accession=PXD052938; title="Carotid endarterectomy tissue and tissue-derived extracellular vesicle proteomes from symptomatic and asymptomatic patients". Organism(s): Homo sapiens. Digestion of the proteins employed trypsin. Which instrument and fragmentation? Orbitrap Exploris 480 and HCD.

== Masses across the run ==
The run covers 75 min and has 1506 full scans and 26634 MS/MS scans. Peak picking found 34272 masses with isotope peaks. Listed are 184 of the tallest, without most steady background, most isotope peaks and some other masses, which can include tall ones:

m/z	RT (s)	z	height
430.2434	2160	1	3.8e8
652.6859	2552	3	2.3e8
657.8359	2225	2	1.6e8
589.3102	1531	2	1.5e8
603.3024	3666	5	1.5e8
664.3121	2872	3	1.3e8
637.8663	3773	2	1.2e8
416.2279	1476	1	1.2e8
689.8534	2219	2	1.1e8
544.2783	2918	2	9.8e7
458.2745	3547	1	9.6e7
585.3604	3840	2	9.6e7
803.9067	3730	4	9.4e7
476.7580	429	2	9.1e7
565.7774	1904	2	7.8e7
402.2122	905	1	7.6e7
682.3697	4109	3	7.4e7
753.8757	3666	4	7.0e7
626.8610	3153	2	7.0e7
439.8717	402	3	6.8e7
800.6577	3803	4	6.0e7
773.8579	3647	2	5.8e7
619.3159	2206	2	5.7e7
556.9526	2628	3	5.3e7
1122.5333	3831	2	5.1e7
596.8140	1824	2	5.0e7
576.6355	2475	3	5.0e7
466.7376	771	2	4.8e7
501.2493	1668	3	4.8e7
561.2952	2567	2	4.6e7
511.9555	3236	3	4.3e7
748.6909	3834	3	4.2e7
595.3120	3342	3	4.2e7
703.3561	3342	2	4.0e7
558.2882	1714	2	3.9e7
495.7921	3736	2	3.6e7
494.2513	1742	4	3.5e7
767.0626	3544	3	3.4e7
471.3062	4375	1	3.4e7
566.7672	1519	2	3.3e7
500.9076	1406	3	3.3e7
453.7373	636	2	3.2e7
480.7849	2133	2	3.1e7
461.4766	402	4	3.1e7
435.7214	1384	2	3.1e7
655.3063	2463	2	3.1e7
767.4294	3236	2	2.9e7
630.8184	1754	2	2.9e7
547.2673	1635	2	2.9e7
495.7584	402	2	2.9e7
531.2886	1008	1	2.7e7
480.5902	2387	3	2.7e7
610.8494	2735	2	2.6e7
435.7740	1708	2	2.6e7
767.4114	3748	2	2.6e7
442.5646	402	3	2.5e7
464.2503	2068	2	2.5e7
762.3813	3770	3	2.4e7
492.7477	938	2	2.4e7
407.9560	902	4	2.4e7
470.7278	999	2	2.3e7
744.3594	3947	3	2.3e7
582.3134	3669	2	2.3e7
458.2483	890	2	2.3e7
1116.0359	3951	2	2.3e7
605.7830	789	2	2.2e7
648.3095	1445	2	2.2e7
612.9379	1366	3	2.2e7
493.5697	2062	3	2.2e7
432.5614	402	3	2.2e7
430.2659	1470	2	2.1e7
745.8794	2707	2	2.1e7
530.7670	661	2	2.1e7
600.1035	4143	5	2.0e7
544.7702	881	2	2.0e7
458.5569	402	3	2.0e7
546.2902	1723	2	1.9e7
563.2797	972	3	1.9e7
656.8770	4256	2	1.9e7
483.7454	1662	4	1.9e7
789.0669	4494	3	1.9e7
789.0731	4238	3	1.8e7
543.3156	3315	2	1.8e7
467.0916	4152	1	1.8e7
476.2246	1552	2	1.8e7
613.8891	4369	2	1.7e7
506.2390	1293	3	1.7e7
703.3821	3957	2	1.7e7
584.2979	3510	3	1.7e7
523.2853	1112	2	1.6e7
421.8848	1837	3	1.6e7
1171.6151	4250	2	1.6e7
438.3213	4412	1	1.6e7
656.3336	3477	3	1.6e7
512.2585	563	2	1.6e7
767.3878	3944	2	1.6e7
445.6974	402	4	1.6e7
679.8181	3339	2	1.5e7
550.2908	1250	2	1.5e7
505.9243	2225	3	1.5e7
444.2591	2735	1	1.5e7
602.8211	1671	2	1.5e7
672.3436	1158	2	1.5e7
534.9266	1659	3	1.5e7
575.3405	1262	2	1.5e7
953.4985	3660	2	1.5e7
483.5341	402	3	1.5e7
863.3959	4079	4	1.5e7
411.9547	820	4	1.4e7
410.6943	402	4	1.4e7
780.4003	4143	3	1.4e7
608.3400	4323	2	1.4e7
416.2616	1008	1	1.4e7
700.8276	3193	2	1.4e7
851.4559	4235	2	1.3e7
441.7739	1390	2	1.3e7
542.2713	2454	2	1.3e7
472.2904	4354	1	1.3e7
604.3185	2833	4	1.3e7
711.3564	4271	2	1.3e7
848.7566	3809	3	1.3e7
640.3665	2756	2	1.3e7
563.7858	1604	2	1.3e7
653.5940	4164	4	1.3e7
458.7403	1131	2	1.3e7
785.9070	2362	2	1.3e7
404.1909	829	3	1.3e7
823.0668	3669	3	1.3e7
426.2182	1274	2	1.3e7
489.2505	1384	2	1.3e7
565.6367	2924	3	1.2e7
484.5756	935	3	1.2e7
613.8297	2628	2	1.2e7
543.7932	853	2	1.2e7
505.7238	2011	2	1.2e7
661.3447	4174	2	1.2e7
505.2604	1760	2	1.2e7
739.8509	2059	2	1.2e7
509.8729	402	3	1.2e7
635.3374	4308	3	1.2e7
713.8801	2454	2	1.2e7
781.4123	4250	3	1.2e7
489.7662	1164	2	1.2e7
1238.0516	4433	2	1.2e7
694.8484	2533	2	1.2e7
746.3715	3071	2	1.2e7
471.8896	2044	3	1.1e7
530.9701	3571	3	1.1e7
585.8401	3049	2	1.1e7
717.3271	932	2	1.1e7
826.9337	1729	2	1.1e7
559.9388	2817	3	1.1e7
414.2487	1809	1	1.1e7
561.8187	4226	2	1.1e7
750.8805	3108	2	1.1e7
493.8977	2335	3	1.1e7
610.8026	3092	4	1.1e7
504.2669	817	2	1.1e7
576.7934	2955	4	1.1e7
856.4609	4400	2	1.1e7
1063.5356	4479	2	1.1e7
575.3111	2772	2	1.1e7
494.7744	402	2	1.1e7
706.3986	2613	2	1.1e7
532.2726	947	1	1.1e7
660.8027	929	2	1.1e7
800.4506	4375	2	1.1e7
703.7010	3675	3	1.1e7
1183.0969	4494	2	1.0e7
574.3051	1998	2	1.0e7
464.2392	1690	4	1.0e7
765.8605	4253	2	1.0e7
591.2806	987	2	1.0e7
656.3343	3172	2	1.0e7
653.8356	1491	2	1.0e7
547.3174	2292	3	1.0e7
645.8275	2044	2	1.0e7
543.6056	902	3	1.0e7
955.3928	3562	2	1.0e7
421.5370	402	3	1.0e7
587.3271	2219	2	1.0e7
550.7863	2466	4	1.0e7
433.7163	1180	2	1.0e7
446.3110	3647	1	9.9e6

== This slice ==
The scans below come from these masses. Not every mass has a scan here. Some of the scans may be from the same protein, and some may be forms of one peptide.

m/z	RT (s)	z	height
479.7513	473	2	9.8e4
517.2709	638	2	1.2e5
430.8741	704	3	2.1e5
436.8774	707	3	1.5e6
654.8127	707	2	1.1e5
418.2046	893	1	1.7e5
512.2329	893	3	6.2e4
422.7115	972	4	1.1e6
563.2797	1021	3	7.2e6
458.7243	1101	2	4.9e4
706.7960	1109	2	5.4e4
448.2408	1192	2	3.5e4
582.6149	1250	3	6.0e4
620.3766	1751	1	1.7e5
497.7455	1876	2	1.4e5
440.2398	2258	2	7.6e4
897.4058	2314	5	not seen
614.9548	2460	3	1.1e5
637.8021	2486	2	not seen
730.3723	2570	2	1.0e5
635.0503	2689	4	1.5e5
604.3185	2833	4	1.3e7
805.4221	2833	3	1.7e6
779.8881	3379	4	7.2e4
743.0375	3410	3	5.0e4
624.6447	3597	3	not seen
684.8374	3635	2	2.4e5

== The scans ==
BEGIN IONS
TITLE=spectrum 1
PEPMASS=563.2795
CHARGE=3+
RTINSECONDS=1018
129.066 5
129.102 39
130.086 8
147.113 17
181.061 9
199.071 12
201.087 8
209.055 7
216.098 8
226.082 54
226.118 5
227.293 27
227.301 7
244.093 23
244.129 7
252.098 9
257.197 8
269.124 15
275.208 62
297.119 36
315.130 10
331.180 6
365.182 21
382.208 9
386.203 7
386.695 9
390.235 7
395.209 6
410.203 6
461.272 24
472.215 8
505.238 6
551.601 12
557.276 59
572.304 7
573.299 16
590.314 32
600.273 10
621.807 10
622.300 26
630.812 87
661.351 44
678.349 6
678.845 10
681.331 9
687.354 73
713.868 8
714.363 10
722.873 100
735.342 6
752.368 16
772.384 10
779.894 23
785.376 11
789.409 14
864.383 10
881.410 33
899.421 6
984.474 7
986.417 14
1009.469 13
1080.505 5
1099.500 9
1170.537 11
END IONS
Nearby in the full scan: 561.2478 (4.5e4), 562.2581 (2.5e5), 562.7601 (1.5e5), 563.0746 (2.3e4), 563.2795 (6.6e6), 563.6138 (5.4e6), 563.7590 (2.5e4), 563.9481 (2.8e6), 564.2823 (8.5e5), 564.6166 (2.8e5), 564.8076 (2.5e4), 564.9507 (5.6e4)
Assignments:
* 147.113 = y1
* 275.208 = y2
* 390.235 = y3
* 461.272 = y4
* 590.314 = y5
* 661.351 = y6
* 331.180 = y6²⁺
* 789.409 = y7
* 395.209 = y7²⁺
* 573.299 = y10²⁺
* 630.812 = y11²⁺
* 687.354 = y12²⁺
* 722.873 = y13²⁺
* 779.894 = y14²⁺
* 244.093 = b2
* 315.130 = b3
* 899.421 = b8
* 129.102 = y1-H2O
* 130.086 = y1-NH3
* 257.197 = y2-H2O
* 572.304 = y5-H2O
* 772.384 = y7-NH3
* 386.203 = y7-H2O²⁺
* 386.695 = y7-NH3²⁺
* 621.807 = y11-H2O²⁺
* 622.300 = y11-NH3²⁺
* 678.349 = y12-H2O²⁺
* 678.845 = y12-NH3²⁺
* 713.868 = y13-H2O²⁺
* 714.363 = y13-NH3²⁺
* 226.082 = b2-H2O
* 297.119 = b3-H2O
* 410.203 = b4-H2O
* 681.331 = b6-H2O
* 752.368 = b7-H2O
* 881.410 = b8-H2O
* 1009.469 = b9-H2O
* 505.238 = b9-H2O²⁺
* 1080.505 = b10-H2O
* 216.098 = a2
* 557.276 = p-H2O³⁺
* 201.087 = internal AE
* 244.129 = internal DK
* 472.215 = internal DRAE
Best candidate: ENAIDRAEQAEADKK [0.50]; ENALDRAEQAEADKK [0.50]
Leucine and isoleucine cannot be told apart here.
Source protein: Tropomyosin beta chain (TPM2, P07951) (or a close relative)

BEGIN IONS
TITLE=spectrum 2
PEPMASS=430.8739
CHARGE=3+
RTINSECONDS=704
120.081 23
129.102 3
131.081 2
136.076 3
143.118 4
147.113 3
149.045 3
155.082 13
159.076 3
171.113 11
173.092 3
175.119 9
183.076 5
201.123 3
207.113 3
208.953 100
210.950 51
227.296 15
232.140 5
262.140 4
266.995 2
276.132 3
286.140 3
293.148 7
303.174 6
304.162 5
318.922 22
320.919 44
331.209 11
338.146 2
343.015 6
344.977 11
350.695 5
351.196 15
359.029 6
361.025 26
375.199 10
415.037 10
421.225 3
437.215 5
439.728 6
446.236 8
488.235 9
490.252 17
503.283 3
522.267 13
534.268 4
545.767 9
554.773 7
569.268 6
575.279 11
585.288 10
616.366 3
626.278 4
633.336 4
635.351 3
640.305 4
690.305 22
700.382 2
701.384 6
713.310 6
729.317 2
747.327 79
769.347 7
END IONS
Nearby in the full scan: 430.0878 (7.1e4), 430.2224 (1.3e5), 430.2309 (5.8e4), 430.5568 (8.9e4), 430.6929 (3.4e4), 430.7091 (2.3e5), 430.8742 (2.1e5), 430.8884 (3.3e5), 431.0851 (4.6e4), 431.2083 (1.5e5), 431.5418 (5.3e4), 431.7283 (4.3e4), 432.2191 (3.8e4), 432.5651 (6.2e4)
Assignments:
* 175.119 = y1
* 304.162 = y2
* 375.199 = y3
* 522.267 = y4
* 439.728 = y7²⁺
* 490.252 = y8²⁺
* 545.767 = y9²⁺
* 569.268 = b5
* 640.305 = b6
* 769.347 = b7
* 183.076 = b2-H2O
* 276.132 = b5-H2O²⁺
* 173.092 = a2
* 120.081 = imm F
Best candidate: EAE(-h2o)TRAEFAER [0.45]; E(-h2o)AETRAEFAER [0.40]
Too few site-determining ions to place the modification firmly.
Source protein: Tropomyosin beta chain (TPM2, P07951) (or a close relative)

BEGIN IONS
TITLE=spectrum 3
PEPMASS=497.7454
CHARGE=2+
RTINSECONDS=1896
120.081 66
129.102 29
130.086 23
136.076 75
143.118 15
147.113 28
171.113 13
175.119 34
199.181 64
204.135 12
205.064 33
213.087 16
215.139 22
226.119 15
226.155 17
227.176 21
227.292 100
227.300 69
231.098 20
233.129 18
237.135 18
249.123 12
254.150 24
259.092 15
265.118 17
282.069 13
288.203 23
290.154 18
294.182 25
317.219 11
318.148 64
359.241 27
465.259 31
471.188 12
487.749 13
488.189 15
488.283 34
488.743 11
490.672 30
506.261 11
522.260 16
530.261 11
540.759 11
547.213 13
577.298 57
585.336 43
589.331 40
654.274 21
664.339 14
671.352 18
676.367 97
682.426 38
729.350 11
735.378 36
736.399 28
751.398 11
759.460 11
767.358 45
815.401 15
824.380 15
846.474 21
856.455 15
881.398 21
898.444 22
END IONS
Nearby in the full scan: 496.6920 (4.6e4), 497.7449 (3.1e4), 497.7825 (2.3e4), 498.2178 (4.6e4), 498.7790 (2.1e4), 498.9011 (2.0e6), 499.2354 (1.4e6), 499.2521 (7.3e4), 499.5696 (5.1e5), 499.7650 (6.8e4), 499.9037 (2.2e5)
Assignments:
* 175.119 = y1
* 288.203 = y2
* 359.241 = y3
* 488.283 = y4
* 589.331 = y5
* 736.399 = y6
* 259.092 = b2
* 231.098 = a2
* 488.743 = p-H2O²⁺
* 120.081 = imm F
Best candidate: EEFTEALR [0.99]
Source protein: Tripeptidyl-peptidase 2 (TPP2, P29144)
Likely co-fragmented peptide: M(ox)GIVGPEFK (2+), giving y1 147.113, b2 205.064, y2 294.182, b3 318.148, y5 577.298, y6 676.367, y8 846.474

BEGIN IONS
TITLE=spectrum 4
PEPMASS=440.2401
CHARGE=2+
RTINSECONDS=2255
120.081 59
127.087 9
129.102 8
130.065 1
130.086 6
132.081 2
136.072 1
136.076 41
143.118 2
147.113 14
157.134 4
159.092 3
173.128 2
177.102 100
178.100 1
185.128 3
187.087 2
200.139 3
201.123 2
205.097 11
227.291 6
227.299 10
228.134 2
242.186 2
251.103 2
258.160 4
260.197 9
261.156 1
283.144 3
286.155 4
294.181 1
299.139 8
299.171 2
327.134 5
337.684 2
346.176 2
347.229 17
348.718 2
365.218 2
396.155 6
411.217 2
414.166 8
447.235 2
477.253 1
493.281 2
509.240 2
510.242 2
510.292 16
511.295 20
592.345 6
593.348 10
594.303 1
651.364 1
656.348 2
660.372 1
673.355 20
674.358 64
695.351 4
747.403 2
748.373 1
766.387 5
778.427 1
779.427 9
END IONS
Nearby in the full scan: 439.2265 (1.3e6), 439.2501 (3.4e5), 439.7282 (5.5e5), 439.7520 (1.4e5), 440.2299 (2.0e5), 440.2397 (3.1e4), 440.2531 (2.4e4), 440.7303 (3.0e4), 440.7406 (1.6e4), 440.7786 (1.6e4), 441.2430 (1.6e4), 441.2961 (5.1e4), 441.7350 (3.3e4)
Assignments:
* 147.113 = y1
* 261.156 = y2
* 447.235 = y3
* 594.303 = y4
* 695.351 = y5
* 766.387 = y6
* 185.128 = b2
* 129.102 = y1-H2O
* 130.086 = y1-NH3
* 748.373 = y6-H2O
* 157.134 = a2
* 120.081 = imm F
* 159.092 = imm W
Best candidate: IATFWNK [0.99]
Source protein: B-cell receptor-associated protein 29 (BCAP29, Q9UHQ4)

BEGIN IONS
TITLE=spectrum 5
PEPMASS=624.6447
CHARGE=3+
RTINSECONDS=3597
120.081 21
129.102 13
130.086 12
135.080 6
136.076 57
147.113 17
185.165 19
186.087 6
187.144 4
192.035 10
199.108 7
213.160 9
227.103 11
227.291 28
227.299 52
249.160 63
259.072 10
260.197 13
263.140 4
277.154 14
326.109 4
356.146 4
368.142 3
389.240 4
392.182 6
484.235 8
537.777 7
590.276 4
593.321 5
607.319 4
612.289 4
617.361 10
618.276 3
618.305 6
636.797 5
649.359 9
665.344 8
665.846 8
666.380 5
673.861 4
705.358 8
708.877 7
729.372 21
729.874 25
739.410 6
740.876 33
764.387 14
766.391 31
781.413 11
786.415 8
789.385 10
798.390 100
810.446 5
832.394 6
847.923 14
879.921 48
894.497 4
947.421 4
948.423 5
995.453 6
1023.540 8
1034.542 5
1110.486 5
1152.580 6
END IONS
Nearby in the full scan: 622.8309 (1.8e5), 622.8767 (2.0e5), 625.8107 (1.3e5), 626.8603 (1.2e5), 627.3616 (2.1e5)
Assignments:
* 147.113 = y1
* 260.197 = y2
* 389.240 = y3
* 649.359 = y5
* 764.387 = y6
* 705.358 = y12²⁺
* 740.876 = y13²⁺
* 798.390 = y14²⁺
* 879.921 = y15²⁺
* 277.154 = b2
* 392.182 = b3
* 995.453 = b9
* 612.289 = b11²⁺
* 129.102 = y1-H2O
* 130.086 = y1-NH3
* 708.877 = y13-CH4SO²⁺
* 766.391 = y14-CH4SO²⁺
* 789.385 = y14-H2O²⁺
* 847.923 = y15-CH4SO²⁺
* 249.160 = a2
* 120.081 = imm F
* 136.076 = imm Y
Best candidate: LYDAGRDGFIDLM(ox)ELK [0.99]
Source protein: EF-hand domain-containing protein D1 (EFHD1, Q9BUP0)

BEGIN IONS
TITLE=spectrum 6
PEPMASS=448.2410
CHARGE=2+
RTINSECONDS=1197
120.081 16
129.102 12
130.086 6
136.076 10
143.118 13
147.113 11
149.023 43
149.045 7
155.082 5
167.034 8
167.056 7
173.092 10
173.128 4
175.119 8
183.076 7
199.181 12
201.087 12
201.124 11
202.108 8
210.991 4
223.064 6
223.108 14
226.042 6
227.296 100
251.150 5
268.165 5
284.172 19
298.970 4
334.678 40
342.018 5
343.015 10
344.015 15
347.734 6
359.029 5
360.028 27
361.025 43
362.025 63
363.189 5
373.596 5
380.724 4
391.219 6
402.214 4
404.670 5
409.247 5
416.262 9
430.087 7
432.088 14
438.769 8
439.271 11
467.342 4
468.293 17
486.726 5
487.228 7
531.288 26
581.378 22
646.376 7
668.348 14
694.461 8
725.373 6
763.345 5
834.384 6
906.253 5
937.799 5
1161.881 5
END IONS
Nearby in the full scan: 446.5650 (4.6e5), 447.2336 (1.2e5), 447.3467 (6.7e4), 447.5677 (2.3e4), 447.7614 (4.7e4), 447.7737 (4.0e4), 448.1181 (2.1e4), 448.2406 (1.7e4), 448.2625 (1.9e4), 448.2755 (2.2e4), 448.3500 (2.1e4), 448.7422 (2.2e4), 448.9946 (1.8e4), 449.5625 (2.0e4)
Assignments:
* 175.119 = y1
* 416.262 = y3
* 668.348 = y5
* 334.678 = y5²⁺
* 725.373 = y6
* 363.189 = y6²⁺
* 143.118 = a2
Best candidate: GLGDHQLR [0.20]; GLGHDQLR [0.15]
These differ by one swap of neighbours.
Source protein: Protein phosphatase 1M (PPM1M, Q96MI6), if the peptide is right

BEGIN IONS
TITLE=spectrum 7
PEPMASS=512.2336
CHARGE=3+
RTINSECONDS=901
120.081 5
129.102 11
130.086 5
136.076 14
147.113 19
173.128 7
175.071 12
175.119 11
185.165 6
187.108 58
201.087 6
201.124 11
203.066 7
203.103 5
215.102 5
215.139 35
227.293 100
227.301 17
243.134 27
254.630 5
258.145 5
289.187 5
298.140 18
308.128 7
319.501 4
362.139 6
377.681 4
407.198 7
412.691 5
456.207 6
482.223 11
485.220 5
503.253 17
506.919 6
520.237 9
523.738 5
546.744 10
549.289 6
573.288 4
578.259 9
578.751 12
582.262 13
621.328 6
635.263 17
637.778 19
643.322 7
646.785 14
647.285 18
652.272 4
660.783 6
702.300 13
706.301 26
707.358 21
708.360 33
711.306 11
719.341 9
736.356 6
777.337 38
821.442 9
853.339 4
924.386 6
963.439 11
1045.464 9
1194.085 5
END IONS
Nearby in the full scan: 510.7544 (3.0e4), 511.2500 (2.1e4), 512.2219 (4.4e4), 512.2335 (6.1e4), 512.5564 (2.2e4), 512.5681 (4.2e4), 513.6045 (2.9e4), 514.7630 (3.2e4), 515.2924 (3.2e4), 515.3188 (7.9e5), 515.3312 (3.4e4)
Assignments:
* 175.119 = y1
* 520.237 = y4
* 635.263 = y5
* 706.301 = y6
* 777.337 = y7
* 963.439 = y8
* 482.223 = y8²⁺
* 546.744 = y9²⁺
* 582.262 = y10²⁺
* 646.785 = y11²⁺
* 711.306 = y12²⁺
* 243.134 = b2
* 637.778 = y11-H2O²⁺
* 702.300 = y12-H2O²⁺
* 215.139 = a2
* 647.285 = y11²⁺+i
Best candidate: LEEAEK(cm)AADESER [0.75]
Source protein: Tropomyosin beta chain (TPM2, P07951) (or a close relative), if the peptide is right

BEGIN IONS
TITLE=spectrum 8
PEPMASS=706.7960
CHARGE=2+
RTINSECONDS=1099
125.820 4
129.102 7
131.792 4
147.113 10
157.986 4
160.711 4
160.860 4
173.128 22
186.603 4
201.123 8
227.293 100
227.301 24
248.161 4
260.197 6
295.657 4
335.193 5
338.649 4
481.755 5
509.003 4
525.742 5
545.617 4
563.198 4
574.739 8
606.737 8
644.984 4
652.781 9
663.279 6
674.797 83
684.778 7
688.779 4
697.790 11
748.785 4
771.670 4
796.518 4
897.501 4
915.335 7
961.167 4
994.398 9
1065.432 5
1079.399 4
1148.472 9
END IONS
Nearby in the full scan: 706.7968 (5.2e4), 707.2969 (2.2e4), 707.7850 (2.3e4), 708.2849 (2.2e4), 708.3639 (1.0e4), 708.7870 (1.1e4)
Assignments:
* 147.113 = y1
* 248.161 = y2
* 335.193 = y3
* 994.398 = y8
* 1065.432 = y9
* 606.737 = y10²⁺
* 663.279 = y11²⁺
* 201.123 = b2
* 915.335 = b8
* 129.102 = y1-H2O
* 1148.472 = y10-CH4SO
* 574.739 = y10-CH4SO²⁺
* 173.128 = a2
* 674.797 = p-CH4SO²⁺
* 697.790 = p-H2O²⁺
Best candidate: SLM(ox)ASEEEYSTK with a sodium ion in place of a proton (+21.982 Da) (unlocalised) [0.90]
Source protein: Isoform 2 of Tropomyosin beta chain (TPM2, P07951-2) (or a close relative)

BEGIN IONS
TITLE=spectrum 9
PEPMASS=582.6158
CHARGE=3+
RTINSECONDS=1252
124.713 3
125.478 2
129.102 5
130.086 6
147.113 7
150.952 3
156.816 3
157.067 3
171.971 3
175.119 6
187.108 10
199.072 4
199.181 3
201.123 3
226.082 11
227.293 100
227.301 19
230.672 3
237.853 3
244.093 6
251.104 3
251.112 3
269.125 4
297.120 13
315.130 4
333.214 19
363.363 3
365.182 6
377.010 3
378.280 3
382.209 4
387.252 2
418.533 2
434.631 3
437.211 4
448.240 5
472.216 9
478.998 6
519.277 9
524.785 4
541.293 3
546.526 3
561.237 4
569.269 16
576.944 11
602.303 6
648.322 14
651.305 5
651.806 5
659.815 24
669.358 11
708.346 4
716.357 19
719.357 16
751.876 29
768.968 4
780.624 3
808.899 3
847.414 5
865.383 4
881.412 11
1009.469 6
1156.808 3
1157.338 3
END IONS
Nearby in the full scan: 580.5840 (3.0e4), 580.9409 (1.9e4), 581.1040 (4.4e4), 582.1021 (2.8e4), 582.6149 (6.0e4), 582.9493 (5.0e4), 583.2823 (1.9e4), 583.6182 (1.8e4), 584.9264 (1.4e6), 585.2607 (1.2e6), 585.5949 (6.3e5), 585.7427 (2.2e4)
Assignments:
* 147.113 = y1
* 333.214 = y2
* 448.240 = y3
* 519.277 = y4
* 648.322 = y5
* 719.357 = y6
* 847.414 = y7
* 602.303 = y10²⁺
* 659.815 = y11²⁺
* 716.357 = y12²⁺
* 751.876 = y13²⁺
* 808.899 = y14²⁺
* 244.093 = b2
* 315.130 = b3
* 129.102 = y1-H2O
* 130.086 = y1-NH3
* 651.305 = y11-NH3²⁺
* 226.082 = b2-H2O
* 297.120 = b3-H2O
* 881.412 = b8-H2O
* 1009.469 = b9-H2O
* 576.944 = p-NH3³⁺
* 472.216 = internal DRAE
* 651.806 = y11-NH3²⁺+i
Best candidate: ENAIDRAEQAEADK(cm)K [0.35]; ENALDRAEQAEADK(cm)K [0.35]
Leucine and isoleucine cannot be told apart here.
Source protein: Tropomyosin beta chain (TPM2, P07951) (or a close relative), if the peptide is right

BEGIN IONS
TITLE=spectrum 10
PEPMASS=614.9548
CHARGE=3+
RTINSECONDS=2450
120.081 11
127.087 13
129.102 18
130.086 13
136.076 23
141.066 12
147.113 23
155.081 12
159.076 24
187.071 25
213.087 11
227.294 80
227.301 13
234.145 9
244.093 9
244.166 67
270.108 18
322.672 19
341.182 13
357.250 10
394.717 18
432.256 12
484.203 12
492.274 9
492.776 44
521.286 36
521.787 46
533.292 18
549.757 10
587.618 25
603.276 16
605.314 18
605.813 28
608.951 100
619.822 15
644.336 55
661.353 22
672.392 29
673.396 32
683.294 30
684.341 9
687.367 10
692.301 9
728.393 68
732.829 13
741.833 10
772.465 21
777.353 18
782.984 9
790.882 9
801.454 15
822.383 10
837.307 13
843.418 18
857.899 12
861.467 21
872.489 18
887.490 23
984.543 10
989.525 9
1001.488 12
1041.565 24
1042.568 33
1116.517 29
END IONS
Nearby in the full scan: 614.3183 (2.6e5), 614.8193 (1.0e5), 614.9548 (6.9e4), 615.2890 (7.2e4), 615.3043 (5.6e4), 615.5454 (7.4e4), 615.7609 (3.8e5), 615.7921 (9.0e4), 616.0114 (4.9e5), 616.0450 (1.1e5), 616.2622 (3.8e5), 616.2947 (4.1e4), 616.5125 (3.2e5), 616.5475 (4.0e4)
Assignments:
* 147.113 = y1
* 234.145 = y2
* 533.292 = y5
* 661.353 = y6
* 861.467 = y8
* 989.525 = y9
* 684.341 = y13²⁺
* 822.383 = y15²⁺
* 857.899 = y16²⁺
* 129.102 = y1-H2O
* 130.086 = y1-NH3
* 837.307 = b8-NH3
* 608.951 = p-H2O³⁺
Best candidate: QAEM(ox)EGAVQSIQGELSK with a sodium ion in place of a proton (+21.982 Da); the site is not settled [0.75]
Source protein: Caveolae-associated protein 1 (CAVIN1, Q6NZI2), if the peptide is right

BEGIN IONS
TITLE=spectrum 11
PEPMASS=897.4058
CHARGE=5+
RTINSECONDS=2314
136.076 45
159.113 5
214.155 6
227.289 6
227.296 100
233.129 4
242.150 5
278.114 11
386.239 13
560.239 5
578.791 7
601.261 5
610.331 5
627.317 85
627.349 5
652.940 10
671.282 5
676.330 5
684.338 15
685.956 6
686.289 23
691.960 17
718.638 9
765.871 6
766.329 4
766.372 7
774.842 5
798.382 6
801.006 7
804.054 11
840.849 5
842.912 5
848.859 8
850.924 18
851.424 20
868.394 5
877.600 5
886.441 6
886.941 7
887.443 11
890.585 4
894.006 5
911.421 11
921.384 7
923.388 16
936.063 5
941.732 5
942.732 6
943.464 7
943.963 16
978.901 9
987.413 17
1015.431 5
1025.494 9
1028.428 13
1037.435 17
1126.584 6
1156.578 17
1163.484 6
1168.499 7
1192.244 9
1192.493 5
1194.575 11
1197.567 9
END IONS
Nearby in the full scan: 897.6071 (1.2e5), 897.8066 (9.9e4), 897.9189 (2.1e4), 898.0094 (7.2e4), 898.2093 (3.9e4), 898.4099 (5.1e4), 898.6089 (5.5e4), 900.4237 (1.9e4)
Assignments:
* 386.239 = y4
* 610.331 = y6
* 1156.578 = y11
* 578.791 = y11²⁺
* 627.317 = y12²⁺
* 684.338 = y13²⁺
* 765.871 = y14²⁺
* 850.924 = y16²⁺
* 886.441 = y17²⁺
* 943.464 = y18²⁺
* 804.054 = y22³⁺
* 242.150 = b2
* 774.842 = b13²⁺
* 1037.435 = b17²⁺
* 691.960 = b17³⁺
* 766.329 = b13-NH3²⁺
* 921.384 = b15-NH3²⁺
* 1028.428 = b17-H2O²⁺
* 214.155 = a2
* 894.006 = p-NH3⁵⁺
* 278.114 = internal YN
* 136.076 = imm Y
* 766.372 = y14²⁺+i
* 851.424 = y16²⁺+i
* 886.941 = y17²⁺+i
* 887.443 = y17²⁺+2i
* 943.963 = y18²⁺+i
Best candidate: QIHM(ox)VHKPDDDTDM(ox)YNTPYTYNAGLYNPPYSAQSHPAAK [0.90]
Source protein: Sorbin and SH3 domain-containing protein 2 (SORBS2, O94875)

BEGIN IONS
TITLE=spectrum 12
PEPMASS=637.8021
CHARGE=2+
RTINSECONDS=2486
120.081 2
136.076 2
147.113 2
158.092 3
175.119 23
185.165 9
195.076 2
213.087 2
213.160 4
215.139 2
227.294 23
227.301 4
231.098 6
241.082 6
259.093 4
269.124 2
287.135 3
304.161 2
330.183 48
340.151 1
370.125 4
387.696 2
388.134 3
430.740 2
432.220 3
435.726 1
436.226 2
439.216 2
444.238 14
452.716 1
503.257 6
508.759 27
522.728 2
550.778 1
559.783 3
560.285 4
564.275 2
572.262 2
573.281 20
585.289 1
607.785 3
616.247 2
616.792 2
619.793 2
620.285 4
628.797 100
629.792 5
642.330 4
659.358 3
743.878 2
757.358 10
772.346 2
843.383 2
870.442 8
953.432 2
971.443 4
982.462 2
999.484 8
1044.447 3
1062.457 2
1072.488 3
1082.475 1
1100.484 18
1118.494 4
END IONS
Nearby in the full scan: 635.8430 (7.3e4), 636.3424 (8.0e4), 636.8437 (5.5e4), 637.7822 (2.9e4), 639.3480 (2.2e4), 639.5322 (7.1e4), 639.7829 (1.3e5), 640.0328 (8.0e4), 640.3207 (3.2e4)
Assignments:
* 175.119 = y1
* 304.161 = y2
* 432.220 = y3
* 503.257 = y4
* 659.358 = y5
* 330.183 = y5²⁺
* 387.696 = y6²⁺
* 444.238 = y7²⁺
* 508.759 = y8²⁺
* 573.281 = y9²⁺
* 259.093 = b2
* 388.134 = b3
* 616.247 = b5
* 772.346 = b6
* 843.383 = b7
* 971.443 = b8
* 1100.484 = b9
* 158.092 = y1-NH3
* 287.135 = y2-NH3
* 642.330 = y5-NH3
* 757.358 = y6-NH3
* 870.442 = y7-NH3
* 435.726 = y7-NH3²⁺
* 999.484 = y8-NH3
* 564.275 = y9-H2O²⁺
* 241.082 = b2-H2O
* 370.125 = b3-H2O
* 953.432 = b8-H2O
* 1082.475 = b9-H2O
* 231.098 = a2
* 1072.488 = a9
* 628.797 = p-H2O²⁺
Best candidate: EEELDRAQER [0.99]
Source protein: Tropomyosin beta chain (TPM2, P07951) (or a close relative)

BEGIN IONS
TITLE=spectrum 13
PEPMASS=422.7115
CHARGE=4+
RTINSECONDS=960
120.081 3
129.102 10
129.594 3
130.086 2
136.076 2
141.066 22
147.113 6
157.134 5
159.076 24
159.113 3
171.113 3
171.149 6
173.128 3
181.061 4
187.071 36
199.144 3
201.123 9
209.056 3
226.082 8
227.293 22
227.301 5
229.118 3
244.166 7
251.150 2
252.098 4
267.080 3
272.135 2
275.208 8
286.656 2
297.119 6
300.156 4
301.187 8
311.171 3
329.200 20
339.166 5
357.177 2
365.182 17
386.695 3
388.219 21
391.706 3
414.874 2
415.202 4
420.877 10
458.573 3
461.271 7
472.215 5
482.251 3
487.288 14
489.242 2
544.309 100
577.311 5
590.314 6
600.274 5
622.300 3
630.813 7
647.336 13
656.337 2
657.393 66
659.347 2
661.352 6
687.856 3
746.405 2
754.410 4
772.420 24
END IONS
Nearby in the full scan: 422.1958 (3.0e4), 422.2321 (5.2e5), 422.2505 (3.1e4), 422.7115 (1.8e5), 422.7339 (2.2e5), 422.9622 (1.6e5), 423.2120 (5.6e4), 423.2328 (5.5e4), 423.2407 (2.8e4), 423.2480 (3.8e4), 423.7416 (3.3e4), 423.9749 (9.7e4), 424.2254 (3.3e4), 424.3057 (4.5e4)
Assignments:
* 147.113 = y1
* 275.208 = y2
* 461.271 = y4
* 590.314 = y5
* 661.352 = y6
* 630.813 = y11²⁺
* 420.877 = y11³⁺
* 458.573 = y12³⁺
* 482.251 = y13³⁺
* 129.102 = y1-H2O
* 130.086 = y1-NH3
* 129.594 = y2-NH3²⁺
* 286.656 = y5-H2O²⁺
* 386.695 = y7-NH3²⁺
* 622.300 = y11-NH3²⁺
* 226.082 = b2-H2O
* 297.119 = b3-H2O
Best candidate: ENAIDRAEQAEADKK [0.45]; ENALDRAEQAEADKK [0.45]
Leucine and isoleucine cannot be told apart here.
Source protein: Tropomyosin beta chain (TPM2, P07951) (or a close relative)

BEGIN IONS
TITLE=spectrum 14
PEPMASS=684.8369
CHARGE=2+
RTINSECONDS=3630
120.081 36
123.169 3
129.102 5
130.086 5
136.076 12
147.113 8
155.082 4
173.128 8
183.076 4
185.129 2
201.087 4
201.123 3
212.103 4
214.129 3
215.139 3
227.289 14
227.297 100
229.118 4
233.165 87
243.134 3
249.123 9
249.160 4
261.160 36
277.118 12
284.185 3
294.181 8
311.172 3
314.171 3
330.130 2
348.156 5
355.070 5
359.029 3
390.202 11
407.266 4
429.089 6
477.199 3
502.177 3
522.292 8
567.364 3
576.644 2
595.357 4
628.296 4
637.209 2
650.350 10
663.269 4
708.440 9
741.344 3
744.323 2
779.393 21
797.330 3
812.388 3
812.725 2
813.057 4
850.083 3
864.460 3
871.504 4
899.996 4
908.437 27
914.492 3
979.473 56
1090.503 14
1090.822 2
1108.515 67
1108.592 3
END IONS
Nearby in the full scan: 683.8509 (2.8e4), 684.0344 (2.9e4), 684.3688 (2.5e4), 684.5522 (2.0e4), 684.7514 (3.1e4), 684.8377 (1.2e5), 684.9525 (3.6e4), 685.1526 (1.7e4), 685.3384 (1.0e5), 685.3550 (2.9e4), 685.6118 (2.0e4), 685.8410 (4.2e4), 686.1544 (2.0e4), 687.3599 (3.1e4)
Assignments:
* 147.113 = y1
* 294.181 = y2
* 407.266 = y3
* 522.292 = y4
* 650.350 = y5
* 779.393 = y6
* 908.437 = y7
* 979.473 = y8
* 1108.515 = y9
* 628.296 = y10²⁺
* 261.160 = b2
* 390.202 = b3
* 129.102 = y1-H2O
* 130.086 = y1-NH3
* 1090.503 = y9-H2O
* 233.165 = a2
* 183.076 = internal EA-H2O
* 201.087 = internal EA
* 201.123 = internal DL-CO
* 229.118 = internal DL
* 249.123 = internal FE-CO
* 277.118 = internal FE
* 330.130 = internal EAE
* 348.156 = internal FEA
* 477.199 = internal FEAE
* 502.177 = internal EEQD
* 120.081 = imm F
Best candidate: LFEAEEQDLFK [0.99]
Source protein: EH domain-containing protein 1 (EHD1, Q9H4M9)

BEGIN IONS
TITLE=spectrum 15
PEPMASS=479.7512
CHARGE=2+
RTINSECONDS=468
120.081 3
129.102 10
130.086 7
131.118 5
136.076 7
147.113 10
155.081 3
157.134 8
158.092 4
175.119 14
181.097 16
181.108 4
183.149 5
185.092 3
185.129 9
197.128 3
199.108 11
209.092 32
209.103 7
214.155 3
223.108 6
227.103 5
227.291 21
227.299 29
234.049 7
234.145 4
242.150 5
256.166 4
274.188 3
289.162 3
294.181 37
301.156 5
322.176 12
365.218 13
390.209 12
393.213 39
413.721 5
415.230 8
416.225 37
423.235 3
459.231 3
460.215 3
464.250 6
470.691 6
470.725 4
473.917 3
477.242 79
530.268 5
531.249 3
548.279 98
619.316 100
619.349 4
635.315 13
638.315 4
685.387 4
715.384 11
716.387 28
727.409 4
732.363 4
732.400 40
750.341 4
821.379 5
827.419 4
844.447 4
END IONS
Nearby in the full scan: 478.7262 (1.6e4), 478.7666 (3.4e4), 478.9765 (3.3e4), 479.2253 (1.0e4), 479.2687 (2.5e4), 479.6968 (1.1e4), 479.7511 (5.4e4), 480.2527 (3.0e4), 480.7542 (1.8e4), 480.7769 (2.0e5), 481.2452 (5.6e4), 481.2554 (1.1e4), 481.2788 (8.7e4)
Assignments:
* 175.119 = y1
* 289.162 = y2
* 390.209 = y3
* 477.242 = y4
* 548.279 = y5
* 619.316 = y6
* 732.400 = y7
* 415.230 = y8²⁺
* 227.103 = b2
* 158.092 = y1-NH3
* 459.231 = y4-H2O
* 460.215 = y4-NH3
* 530.268 = y5-H2O
* 531.249 = y5-NH3
* 301.156 = y6-H2O²⁺
* 209.092 = b2-H2O
* 322.176 = b3-H2O
* 393.213 = b4-H2O
* 464.250 = b5-H2O
* 199.108 = a2
* 157.134 = internal IA-CO
* 185.129 = internal IA
* 256.166 = internal IAA
Best candidate: EPIAASTNR [0.99]
Source protein: Spectrin alpha chain, non-erythrocytic 1 (SPTAN1, Q13813)

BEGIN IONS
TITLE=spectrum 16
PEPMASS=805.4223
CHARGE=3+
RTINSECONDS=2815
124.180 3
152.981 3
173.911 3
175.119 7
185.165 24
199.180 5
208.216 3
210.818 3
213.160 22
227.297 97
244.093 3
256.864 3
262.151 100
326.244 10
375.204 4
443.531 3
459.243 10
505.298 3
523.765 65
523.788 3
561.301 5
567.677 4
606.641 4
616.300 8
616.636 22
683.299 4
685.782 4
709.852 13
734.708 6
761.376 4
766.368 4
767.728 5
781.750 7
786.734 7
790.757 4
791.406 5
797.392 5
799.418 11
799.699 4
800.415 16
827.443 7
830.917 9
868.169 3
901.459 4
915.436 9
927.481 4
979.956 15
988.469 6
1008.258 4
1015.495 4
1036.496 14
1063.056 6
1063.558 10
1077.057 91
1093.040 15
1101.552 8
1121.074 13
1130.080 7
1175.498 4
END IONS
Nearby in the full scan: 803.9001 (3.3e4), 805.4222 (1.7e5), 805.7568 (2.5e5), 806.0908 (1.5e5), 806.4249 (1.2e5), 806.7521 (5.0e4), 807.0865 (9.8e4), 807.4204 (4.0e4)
Assignments:
* 175.119 = y1
* 262.151 = y2
* 561.301 = y5
* 761.376 = y7
* 459.243 = y8²⁺
* 523.765 = y9²⁺
* 709.852 = y12²⁺
* 830.917 = y14²⁺
* 988.469 = y17²⁺
* 1101.552 = y19²⁺
* 734.708 = y19³⁺
* 767.728 = y20³⁺
* 213.160 = b2
* 326.244 = b3
* 827.443 = b14²⁺
* 927.481 = b16²⁺
* 1077.057 = b19²⁺
* 915.436 = y16-NH3²⁺
* 979.956 = y17-NH3²⁺
* 1036.496 = y18-NH3²⁺
* 1093.040 = y19-NH3²⁺
* 185.165 = a2
* 799.418 = p-H2O³⁺
Best candidate: LVILEGELERSEERAEVAESR [0.99]
Source protein: a variant or close relative of Tropomyosin beta chain (TPM2, P07951)

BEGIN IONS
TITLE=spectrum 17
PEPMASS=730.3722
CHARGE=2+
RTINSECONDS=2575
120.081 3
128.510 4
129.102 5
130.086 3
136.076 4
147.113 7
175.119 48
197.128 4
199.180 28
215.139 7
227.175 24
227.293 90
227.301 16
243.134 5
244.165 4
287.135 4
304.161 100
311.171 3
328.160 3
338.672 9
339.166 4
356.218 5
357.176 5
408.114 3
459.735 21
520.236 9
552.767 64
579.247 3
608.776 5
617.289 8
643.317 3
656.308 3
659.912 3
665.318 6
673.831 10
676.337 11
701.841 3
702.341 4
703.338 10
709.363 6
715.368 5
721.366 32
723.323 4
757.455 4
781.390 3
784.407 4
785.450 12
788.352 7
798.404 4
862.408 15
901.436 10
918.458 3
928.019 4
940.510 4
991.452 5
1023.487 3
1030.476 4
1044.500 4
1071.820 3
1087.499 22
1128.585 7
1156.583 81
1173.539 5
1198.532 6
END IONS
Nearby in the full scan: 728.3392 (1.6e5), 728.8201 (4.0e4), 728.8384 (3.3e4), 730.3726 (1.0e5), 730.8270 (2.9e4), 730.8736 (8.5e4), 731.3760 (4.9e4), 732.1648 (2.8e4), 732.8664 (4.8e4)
Assignments:
* 175.119 = y1
* 304.161 = y2
* 520.236 = y4
* 676.337 = y5
* 918.458 = y7
* 459.735 = y7²⁺
* 552.767 = y9²⁺
* 617.289 = y10²⁺
* 673.831 = y11²⁺
* 227.175 = b2
* 356.218 = b3
* 784.407 = b7
* 940.510 = b8
* 1156.583 = b10
* 643.317 = b11²⁺
* 287.135 = y2-NH3
* 788.352 = y6-NH3
* 901.436 = y7-NH3
* 1030.476 = y8-NH3
* 1087.499 = y9-NH3
* 608.776 = y10-NH3²⁺
* 665.318 = y11-NH3²⁺
* 199.180 = a2
* 1128.585 = a10
* 721.366 = p-H2O²⁺
* 215.139 = internal LE-CO
* 243.134 = internal LE
Best candidate: ILEGELERSEER [0.99]
Source protein: Tropomyosin beta chain (TPM2, P07951)

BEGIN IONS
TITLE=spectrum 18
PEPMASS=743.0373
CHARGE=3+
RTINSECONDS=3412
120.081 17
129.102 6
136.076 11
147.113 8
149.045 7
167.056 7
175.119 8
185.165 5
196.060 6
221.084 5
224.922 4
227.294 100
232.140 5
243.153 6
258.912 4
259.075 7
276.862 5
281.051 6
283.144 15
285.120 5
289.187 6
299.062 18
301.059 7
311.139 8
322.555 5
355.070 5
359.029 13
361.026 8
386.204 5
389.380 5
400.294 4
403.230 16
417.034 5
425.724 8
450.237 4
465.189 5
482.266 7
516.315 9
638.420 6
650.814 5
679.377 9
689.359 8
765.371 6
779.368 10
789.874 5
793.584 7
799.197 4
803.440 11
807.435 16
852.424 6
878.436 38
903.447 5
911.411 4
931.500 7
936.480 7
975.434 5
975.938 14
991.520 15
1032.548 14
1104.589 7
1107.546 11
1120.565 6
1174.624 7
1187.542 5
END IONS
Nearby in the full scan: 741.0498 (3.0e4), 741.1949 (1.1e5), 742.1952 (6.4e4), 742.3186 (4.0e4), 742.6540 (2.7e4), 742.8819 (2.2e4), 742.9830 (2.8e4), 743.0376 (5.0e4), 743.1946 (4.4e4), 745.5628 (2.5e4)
Assignments: no assignments
Best candidate: no reliable match

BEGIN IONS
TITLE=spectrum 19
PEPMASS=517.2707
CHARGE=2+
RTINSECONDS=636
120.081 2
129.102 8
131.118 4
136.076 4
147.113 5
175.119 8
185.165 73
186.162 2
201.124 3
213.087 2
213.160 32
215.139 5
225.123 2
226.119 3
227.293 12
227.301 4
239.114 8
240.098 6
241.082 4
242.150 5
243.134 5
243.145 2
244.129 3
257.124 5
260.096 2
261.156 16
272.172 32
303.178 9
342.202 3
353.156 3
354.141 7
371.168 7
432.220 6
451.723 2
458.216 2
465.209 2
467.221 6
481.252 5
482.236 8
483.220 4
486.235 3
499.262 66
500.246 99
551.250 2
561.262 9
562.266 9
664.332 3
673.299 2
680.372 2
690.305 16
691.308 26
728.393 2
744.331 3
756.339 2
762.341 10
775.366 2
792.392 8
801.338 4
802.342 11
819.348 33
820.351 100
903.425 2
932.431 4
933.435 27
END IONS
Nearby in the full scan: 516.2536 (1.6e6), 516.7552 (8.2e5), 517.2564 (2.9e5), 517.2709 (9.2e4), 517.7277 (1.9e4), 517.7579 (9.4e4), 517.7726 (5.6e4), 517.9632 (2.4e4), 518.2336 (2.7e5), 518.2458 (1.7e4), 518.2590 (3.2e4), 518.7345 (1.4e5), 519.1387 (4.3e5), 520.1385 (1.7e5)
Assignments:
* 147.113 = y1
* 551.250 = y4
* 664.332 = y5
* 792.392 = y6
* 242.150 = b2
* 129.102 = y1-H2O
* 728.393 = y6-CH4SO
* 775.366 = y6-NH3
* 903.425 = y7-NH3
* 451.723 = y7-H2O²⁺
* 225.123 = b2-NH3
Best candidate: LQQLQM(ox)EK [0.90]
Source protein: Transcriptional coactivator YAP1 (YAP1, P46937)
Likely co-fragmented peptide: VLEEEEQR (2+), giving y1 175.119, b2 213.160, y2 303.178, b3 342.202, y3 432.220, y4 561.262, y5 690.305, y6 819.348, y7 932.431

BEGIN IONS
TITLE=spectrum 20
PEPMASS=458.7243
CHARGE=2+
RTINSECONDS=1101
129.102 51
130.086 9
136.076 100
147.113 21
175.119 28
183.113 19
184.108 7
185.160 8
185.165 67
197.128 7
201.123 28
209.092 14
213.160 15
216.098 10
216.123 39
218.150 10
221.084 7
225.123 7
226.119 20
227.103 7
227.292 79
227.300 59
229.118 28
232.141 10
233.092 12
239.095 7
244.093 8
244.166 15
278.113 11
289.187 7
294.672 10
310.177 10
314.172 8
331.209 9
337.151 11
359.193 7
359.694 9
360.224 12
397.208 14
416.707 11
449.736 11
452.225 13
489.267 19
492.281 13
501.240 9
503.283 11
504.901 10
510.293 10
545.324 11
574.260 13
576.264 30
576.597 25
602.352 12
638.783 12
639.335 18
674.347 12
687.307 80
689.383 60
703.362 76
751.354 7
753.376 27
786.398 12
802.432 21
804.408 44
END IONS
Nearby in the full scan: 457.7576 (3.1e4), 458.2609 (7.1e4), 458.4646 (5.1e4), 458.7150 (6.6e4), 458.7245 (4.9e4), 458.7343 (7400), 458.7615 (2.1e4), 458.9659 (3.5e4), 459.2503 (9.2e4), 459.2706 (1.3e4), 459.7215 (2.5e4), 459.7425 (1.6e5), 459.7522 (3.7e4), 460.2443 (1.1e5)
Assignments:
* 147.113 = y1
* 310.177 = y2
* 397.208 = y3
* 510.293 = y4
* 639.335 = y5
* 753.376 = y6
* 278.113 = b2
* 129.102 = y1-H2O
* 130.086 = y1-NH3
* 492.281 = y4-H2O
* 136.076 = imm Y
Best candidate: YNELSYK [0.99]
Source protein: COP9 signalosome complex subunit 4 (COPS4, Q9BT78)

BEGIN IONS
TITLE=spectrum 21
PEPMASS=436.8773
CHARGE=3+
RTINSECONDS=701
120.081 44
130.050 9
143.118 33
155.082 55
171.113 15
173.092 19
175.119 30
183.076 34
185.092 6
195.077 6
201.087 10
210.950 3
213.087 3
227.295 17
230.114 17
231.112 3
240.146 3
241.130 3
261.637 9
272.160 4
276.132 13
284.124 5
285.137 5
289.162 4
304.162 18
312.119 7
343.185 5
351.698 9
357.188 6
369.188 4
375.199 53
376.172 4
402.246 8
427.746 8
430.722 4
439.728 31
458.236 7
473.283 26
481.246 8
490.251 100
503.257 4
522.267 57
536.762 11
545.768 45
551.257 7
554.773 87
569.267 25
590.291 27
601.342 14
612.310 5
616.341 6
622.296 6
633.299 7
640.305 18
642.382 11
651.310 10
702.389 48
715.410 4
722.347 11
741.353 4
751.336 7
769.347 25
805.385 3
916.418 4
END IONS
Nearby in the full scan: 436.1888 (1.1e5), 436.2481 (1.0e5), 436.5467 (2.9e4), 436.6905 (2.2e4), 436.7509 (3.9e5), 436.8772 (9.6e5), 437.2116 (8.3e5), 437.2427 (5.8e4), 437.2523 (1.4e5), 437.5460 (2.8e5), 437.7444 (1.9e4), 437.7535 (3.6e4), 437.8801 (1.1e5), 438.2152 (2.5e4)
Assignments:
* 175.119 = y1
* 304.162 = y2
* 375.199 = y3
* 522.267 = y4
* 261.637 = y4²⁺
* 651.310 = y5
* 722.347 = y6
* 439.728 = y7²⁺
* 490.251 = y8²⁺
* 554.773 = y9²⁺
* 590.291 = y10²⁺
* 201.087 = b2
* 357.188 = y3-H2O
* 633.299 = y5-H2O
* 430.722 = y7-H2O²⁺
* 481.246 = y8-H2O²⁺
* 545.768 = y9-H2O²⁺
* 183.076 = b2-H2O
* 312.119 = b3-H2O
* 569.267 = b5-H2O
* 285.137 = b5-H2O²⁺
* 640.305 = b6-H2O
* 769.347 = b7-H2O
* 916.418 = b8-H2O
* 173.092 = a2
* 458.236 = internal AETR
* 120.081 = imm F
Best candidate: EAETRAEFAER [0.99]
Source protein: Tropomyosin beta chain (TPM2, P07951) (or a close relative)

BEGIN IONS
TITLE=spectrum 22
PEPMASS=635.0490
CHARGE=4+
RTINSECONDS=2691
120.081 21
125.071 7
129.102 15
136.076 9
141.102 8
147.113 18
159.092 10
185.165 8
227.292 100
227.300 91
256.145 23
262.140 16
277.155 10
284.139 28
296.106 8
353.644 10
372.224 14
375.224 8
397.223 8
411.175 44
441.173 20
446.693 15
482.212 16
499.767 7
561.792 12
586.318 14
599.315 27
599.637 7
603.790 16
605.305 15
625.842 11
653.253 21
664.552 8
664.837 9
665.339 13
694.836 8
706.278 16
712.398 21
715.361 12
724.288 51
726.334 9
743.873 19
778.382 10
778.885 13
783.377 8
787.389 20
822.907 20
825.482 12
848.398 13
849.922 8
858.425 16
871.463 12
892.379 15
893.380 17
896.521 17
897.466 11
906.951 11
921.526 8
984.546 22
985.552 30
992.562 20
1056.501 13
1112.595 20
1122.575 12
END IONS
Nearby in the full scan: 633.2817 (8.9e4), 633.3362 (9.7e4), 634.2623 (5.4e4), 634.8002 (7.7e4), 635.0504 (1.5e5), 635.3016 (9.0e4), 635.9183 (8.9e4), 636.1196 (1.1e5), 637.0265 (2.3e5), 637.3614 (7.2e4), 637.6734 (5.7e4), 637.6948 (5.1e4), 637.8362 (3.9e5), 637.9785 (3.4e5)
Assignments:
* 147.113 = y1
* 262.140 = y2
* 375.224 = y3
* 599.315 = y5
* 712.398 = y6
* 825.482 = y7
* 896.521 = y8
* 1112.595 = y10
* 664.837 = y12²⁺
* 715.361 = y13²⁺
* 743.873 = y14²⁺
* 787.389 = y15²⁺
* 822.907 = y16²⁺
* 858.425 = y17²⁺
* 906.951 = y18²⁺
* 441.173 = b4
* 653.253 = b6
* 724.288 = b7
* 411.175 = b8²⁺
* 892.379 = b9
* 446.693 = b9²⁺
* 482.212 = b10²⁺
* 129.102 = y1-H2O
* 778.382 = y15-H2O²⁺
* 706.278 = b7-H2O
* 353.644 = b7-H2O²⁺
* 665.339 = y12²⁺+i
* 778.885 = y15-H2O²⁺+i
* 893.380 = b9+i
Best candidate: DTHSPDAPAASGTSESEALISHLDK selected as M+1 [0.99]
Source protein: Protein prune homolog 2 (PRUNE2, Q8WUY3)

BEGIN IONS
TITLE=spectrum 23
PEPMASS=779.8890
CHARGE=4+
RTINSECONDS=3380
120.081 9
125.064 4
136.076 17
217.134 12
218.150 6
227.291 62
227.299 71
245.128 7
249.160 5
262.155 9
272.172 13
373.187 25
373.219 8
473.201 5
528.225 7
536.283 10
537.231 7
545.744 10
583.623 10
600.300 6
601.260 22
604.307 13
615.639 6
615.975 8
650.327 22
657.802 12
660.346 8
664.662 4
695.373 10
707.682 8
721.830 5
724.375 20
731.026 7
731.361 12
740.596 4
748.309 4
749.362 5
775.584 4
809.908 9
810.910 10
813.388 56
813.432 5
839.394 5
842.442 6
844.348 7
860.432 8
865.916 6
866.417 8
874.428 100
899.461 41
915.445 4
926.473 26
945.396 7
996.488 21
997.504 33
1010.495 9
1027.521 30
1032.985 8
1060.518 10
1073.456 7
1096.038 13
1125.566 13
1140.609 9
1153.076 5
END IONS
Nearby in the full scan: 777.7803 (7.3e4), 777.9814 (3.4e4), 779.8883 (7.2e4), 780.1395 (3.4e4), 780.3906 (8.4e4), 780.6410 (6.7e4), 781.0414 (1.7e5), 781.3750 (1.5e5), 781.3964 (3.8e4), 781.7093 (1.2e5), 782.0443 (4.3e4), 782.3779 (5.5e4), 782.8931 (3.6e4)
Assignments:
* 272.172 = y2
* 373.219 = y3
* 536.283 = y4
* 650.327 = y5
* 813.388 = y6
* 926.473 = y7
* 997.504 = y8
* 1125.566 = y9
* 660.346 = b11²⁺
* 724.375 = b12²⁺
* 809.908 = b15²⁺
* 874.428 = b16²⁺
* 615.639 = b17³⁺
* 996.488 = b18²⁺
* 664.662 = b18³⁺
* 1060.518 = b19²⁺
* 1096.038 = b20²⁺
* 731.026 = b20³⁺
* 915.445 = b24³⁺
* 865.916 = b16-NH3²⁺
* 217.134 = internal PF-CO
* 245.128 = internal PF
* 373.187 = internal PFQ
* 120.081 = imm F
* 136.076 = imm Y
* 615.975 = b17³⁺+i
* 731.361 = b20³⁺+i
* 866.417 = b16-NH3²⁺+i
Best candidate: PQRPVFTHENIQGGGEPFQALYNYTPR [0.99]
Source protein: Sorbin and SH3 domain-containing protein 2 (SORBS2, O94875)

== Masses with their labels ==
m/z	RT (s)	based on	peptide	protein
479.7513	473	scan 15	EPIAASTNR	SPTAN1
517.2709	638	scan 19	LQQLQM(ox)EK	YAP1
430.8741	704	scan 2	EAE(-h2o)TRAEFAER (site uncertain)	TPM2 (or a close relative)
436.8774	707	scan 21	EAETRAEFAER	TPM2 (or a close relative)
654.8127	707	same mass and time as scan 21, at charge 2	EAETRAEFAER	TPM2 (or a close relative)
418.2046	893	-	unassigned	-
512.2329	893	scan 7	LEEAEK(cm)AADESER (uncertain)	TPM2 (or a close relative), if the peptide is right
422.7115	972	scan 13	ENAIDRAEQAEADKK (I or L uncertain)	TPM2 (or a close relative)
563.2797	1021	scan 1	ENAIDRAEQAEADKK (I or L uncertain)	TPM2 (or a close relative)
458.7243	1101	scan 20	YNELSYK	COPS4
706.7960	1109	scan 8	SLM(ox)ASEEEYSTK plus a sodium ion in place of a proton (+21.982 Da), site not determined	TPM2 (or a close relative)
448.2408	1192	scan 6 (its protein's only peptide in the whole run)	GLGDHQLR (only a guess)	PPM1M, if the peptide is right (rests on one peptide)
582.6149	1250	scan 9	ENAIDRAEQAEADK(cm)K (only a guess)	TPM2 (or a close relative), if the peptide is right
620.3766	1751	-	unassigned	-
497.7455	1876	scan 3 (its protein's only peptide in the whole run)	EEFTEALR	TPP2 (rests on one peptide)
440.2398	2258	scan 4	IATFWNK	BCAP29
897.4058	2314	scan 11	QIHM(ox)VHKPDDDTDM(ox)YNTPYTYNAGLYNPPYSAQSHPAAK	SORBS2
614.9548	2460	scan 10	QAEM(ox)EGAVQSIQGELSK with a sodium ion in place of a proton (+21.982 Da) (unlocalised) (uncertain)	CAVIN1, if the peptide is right
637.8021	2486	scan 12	EEELDRAQER	TPM2 (or a close relative)
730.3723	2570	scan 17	ILEGELERSEER	TPM2
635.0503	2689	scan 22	DTHSPDAPAASGTSESEALISHLDK selected as M+1	PRUNE2
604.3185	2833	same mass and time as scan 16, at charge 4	LVILEGELERSEERAEVAESR	a variant or close relative of TPM2
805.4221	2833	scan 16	LVILEGELERSEERAEVAESR	a variant or close relative of TPM2
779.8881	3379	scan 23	PQRPVFTHENIQGGGEPFQALYNYTPR	SORBS2
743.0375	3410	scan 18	unassigned	-
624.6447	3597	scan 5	LYDAGRDGFIDLM(ox)ELK	EFHD1
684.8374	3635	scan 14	LFEAEEQDLFK	EHD1

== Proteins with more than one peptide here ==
- Scans 1, 2, 12, 13, 16, 17 and 21: 5 peptides of Tropomyosin beta chain (TPM2, P07951) or of its close relatives. Scans 7 and 9 may belong here too.
- Scans 11 and 23: 2 peptides of Sorbin and SH3 domain-containing protein 2 (SORBS2, O94875). These scans cover residues 104-142 and 1029-1055 of its 1100 residues.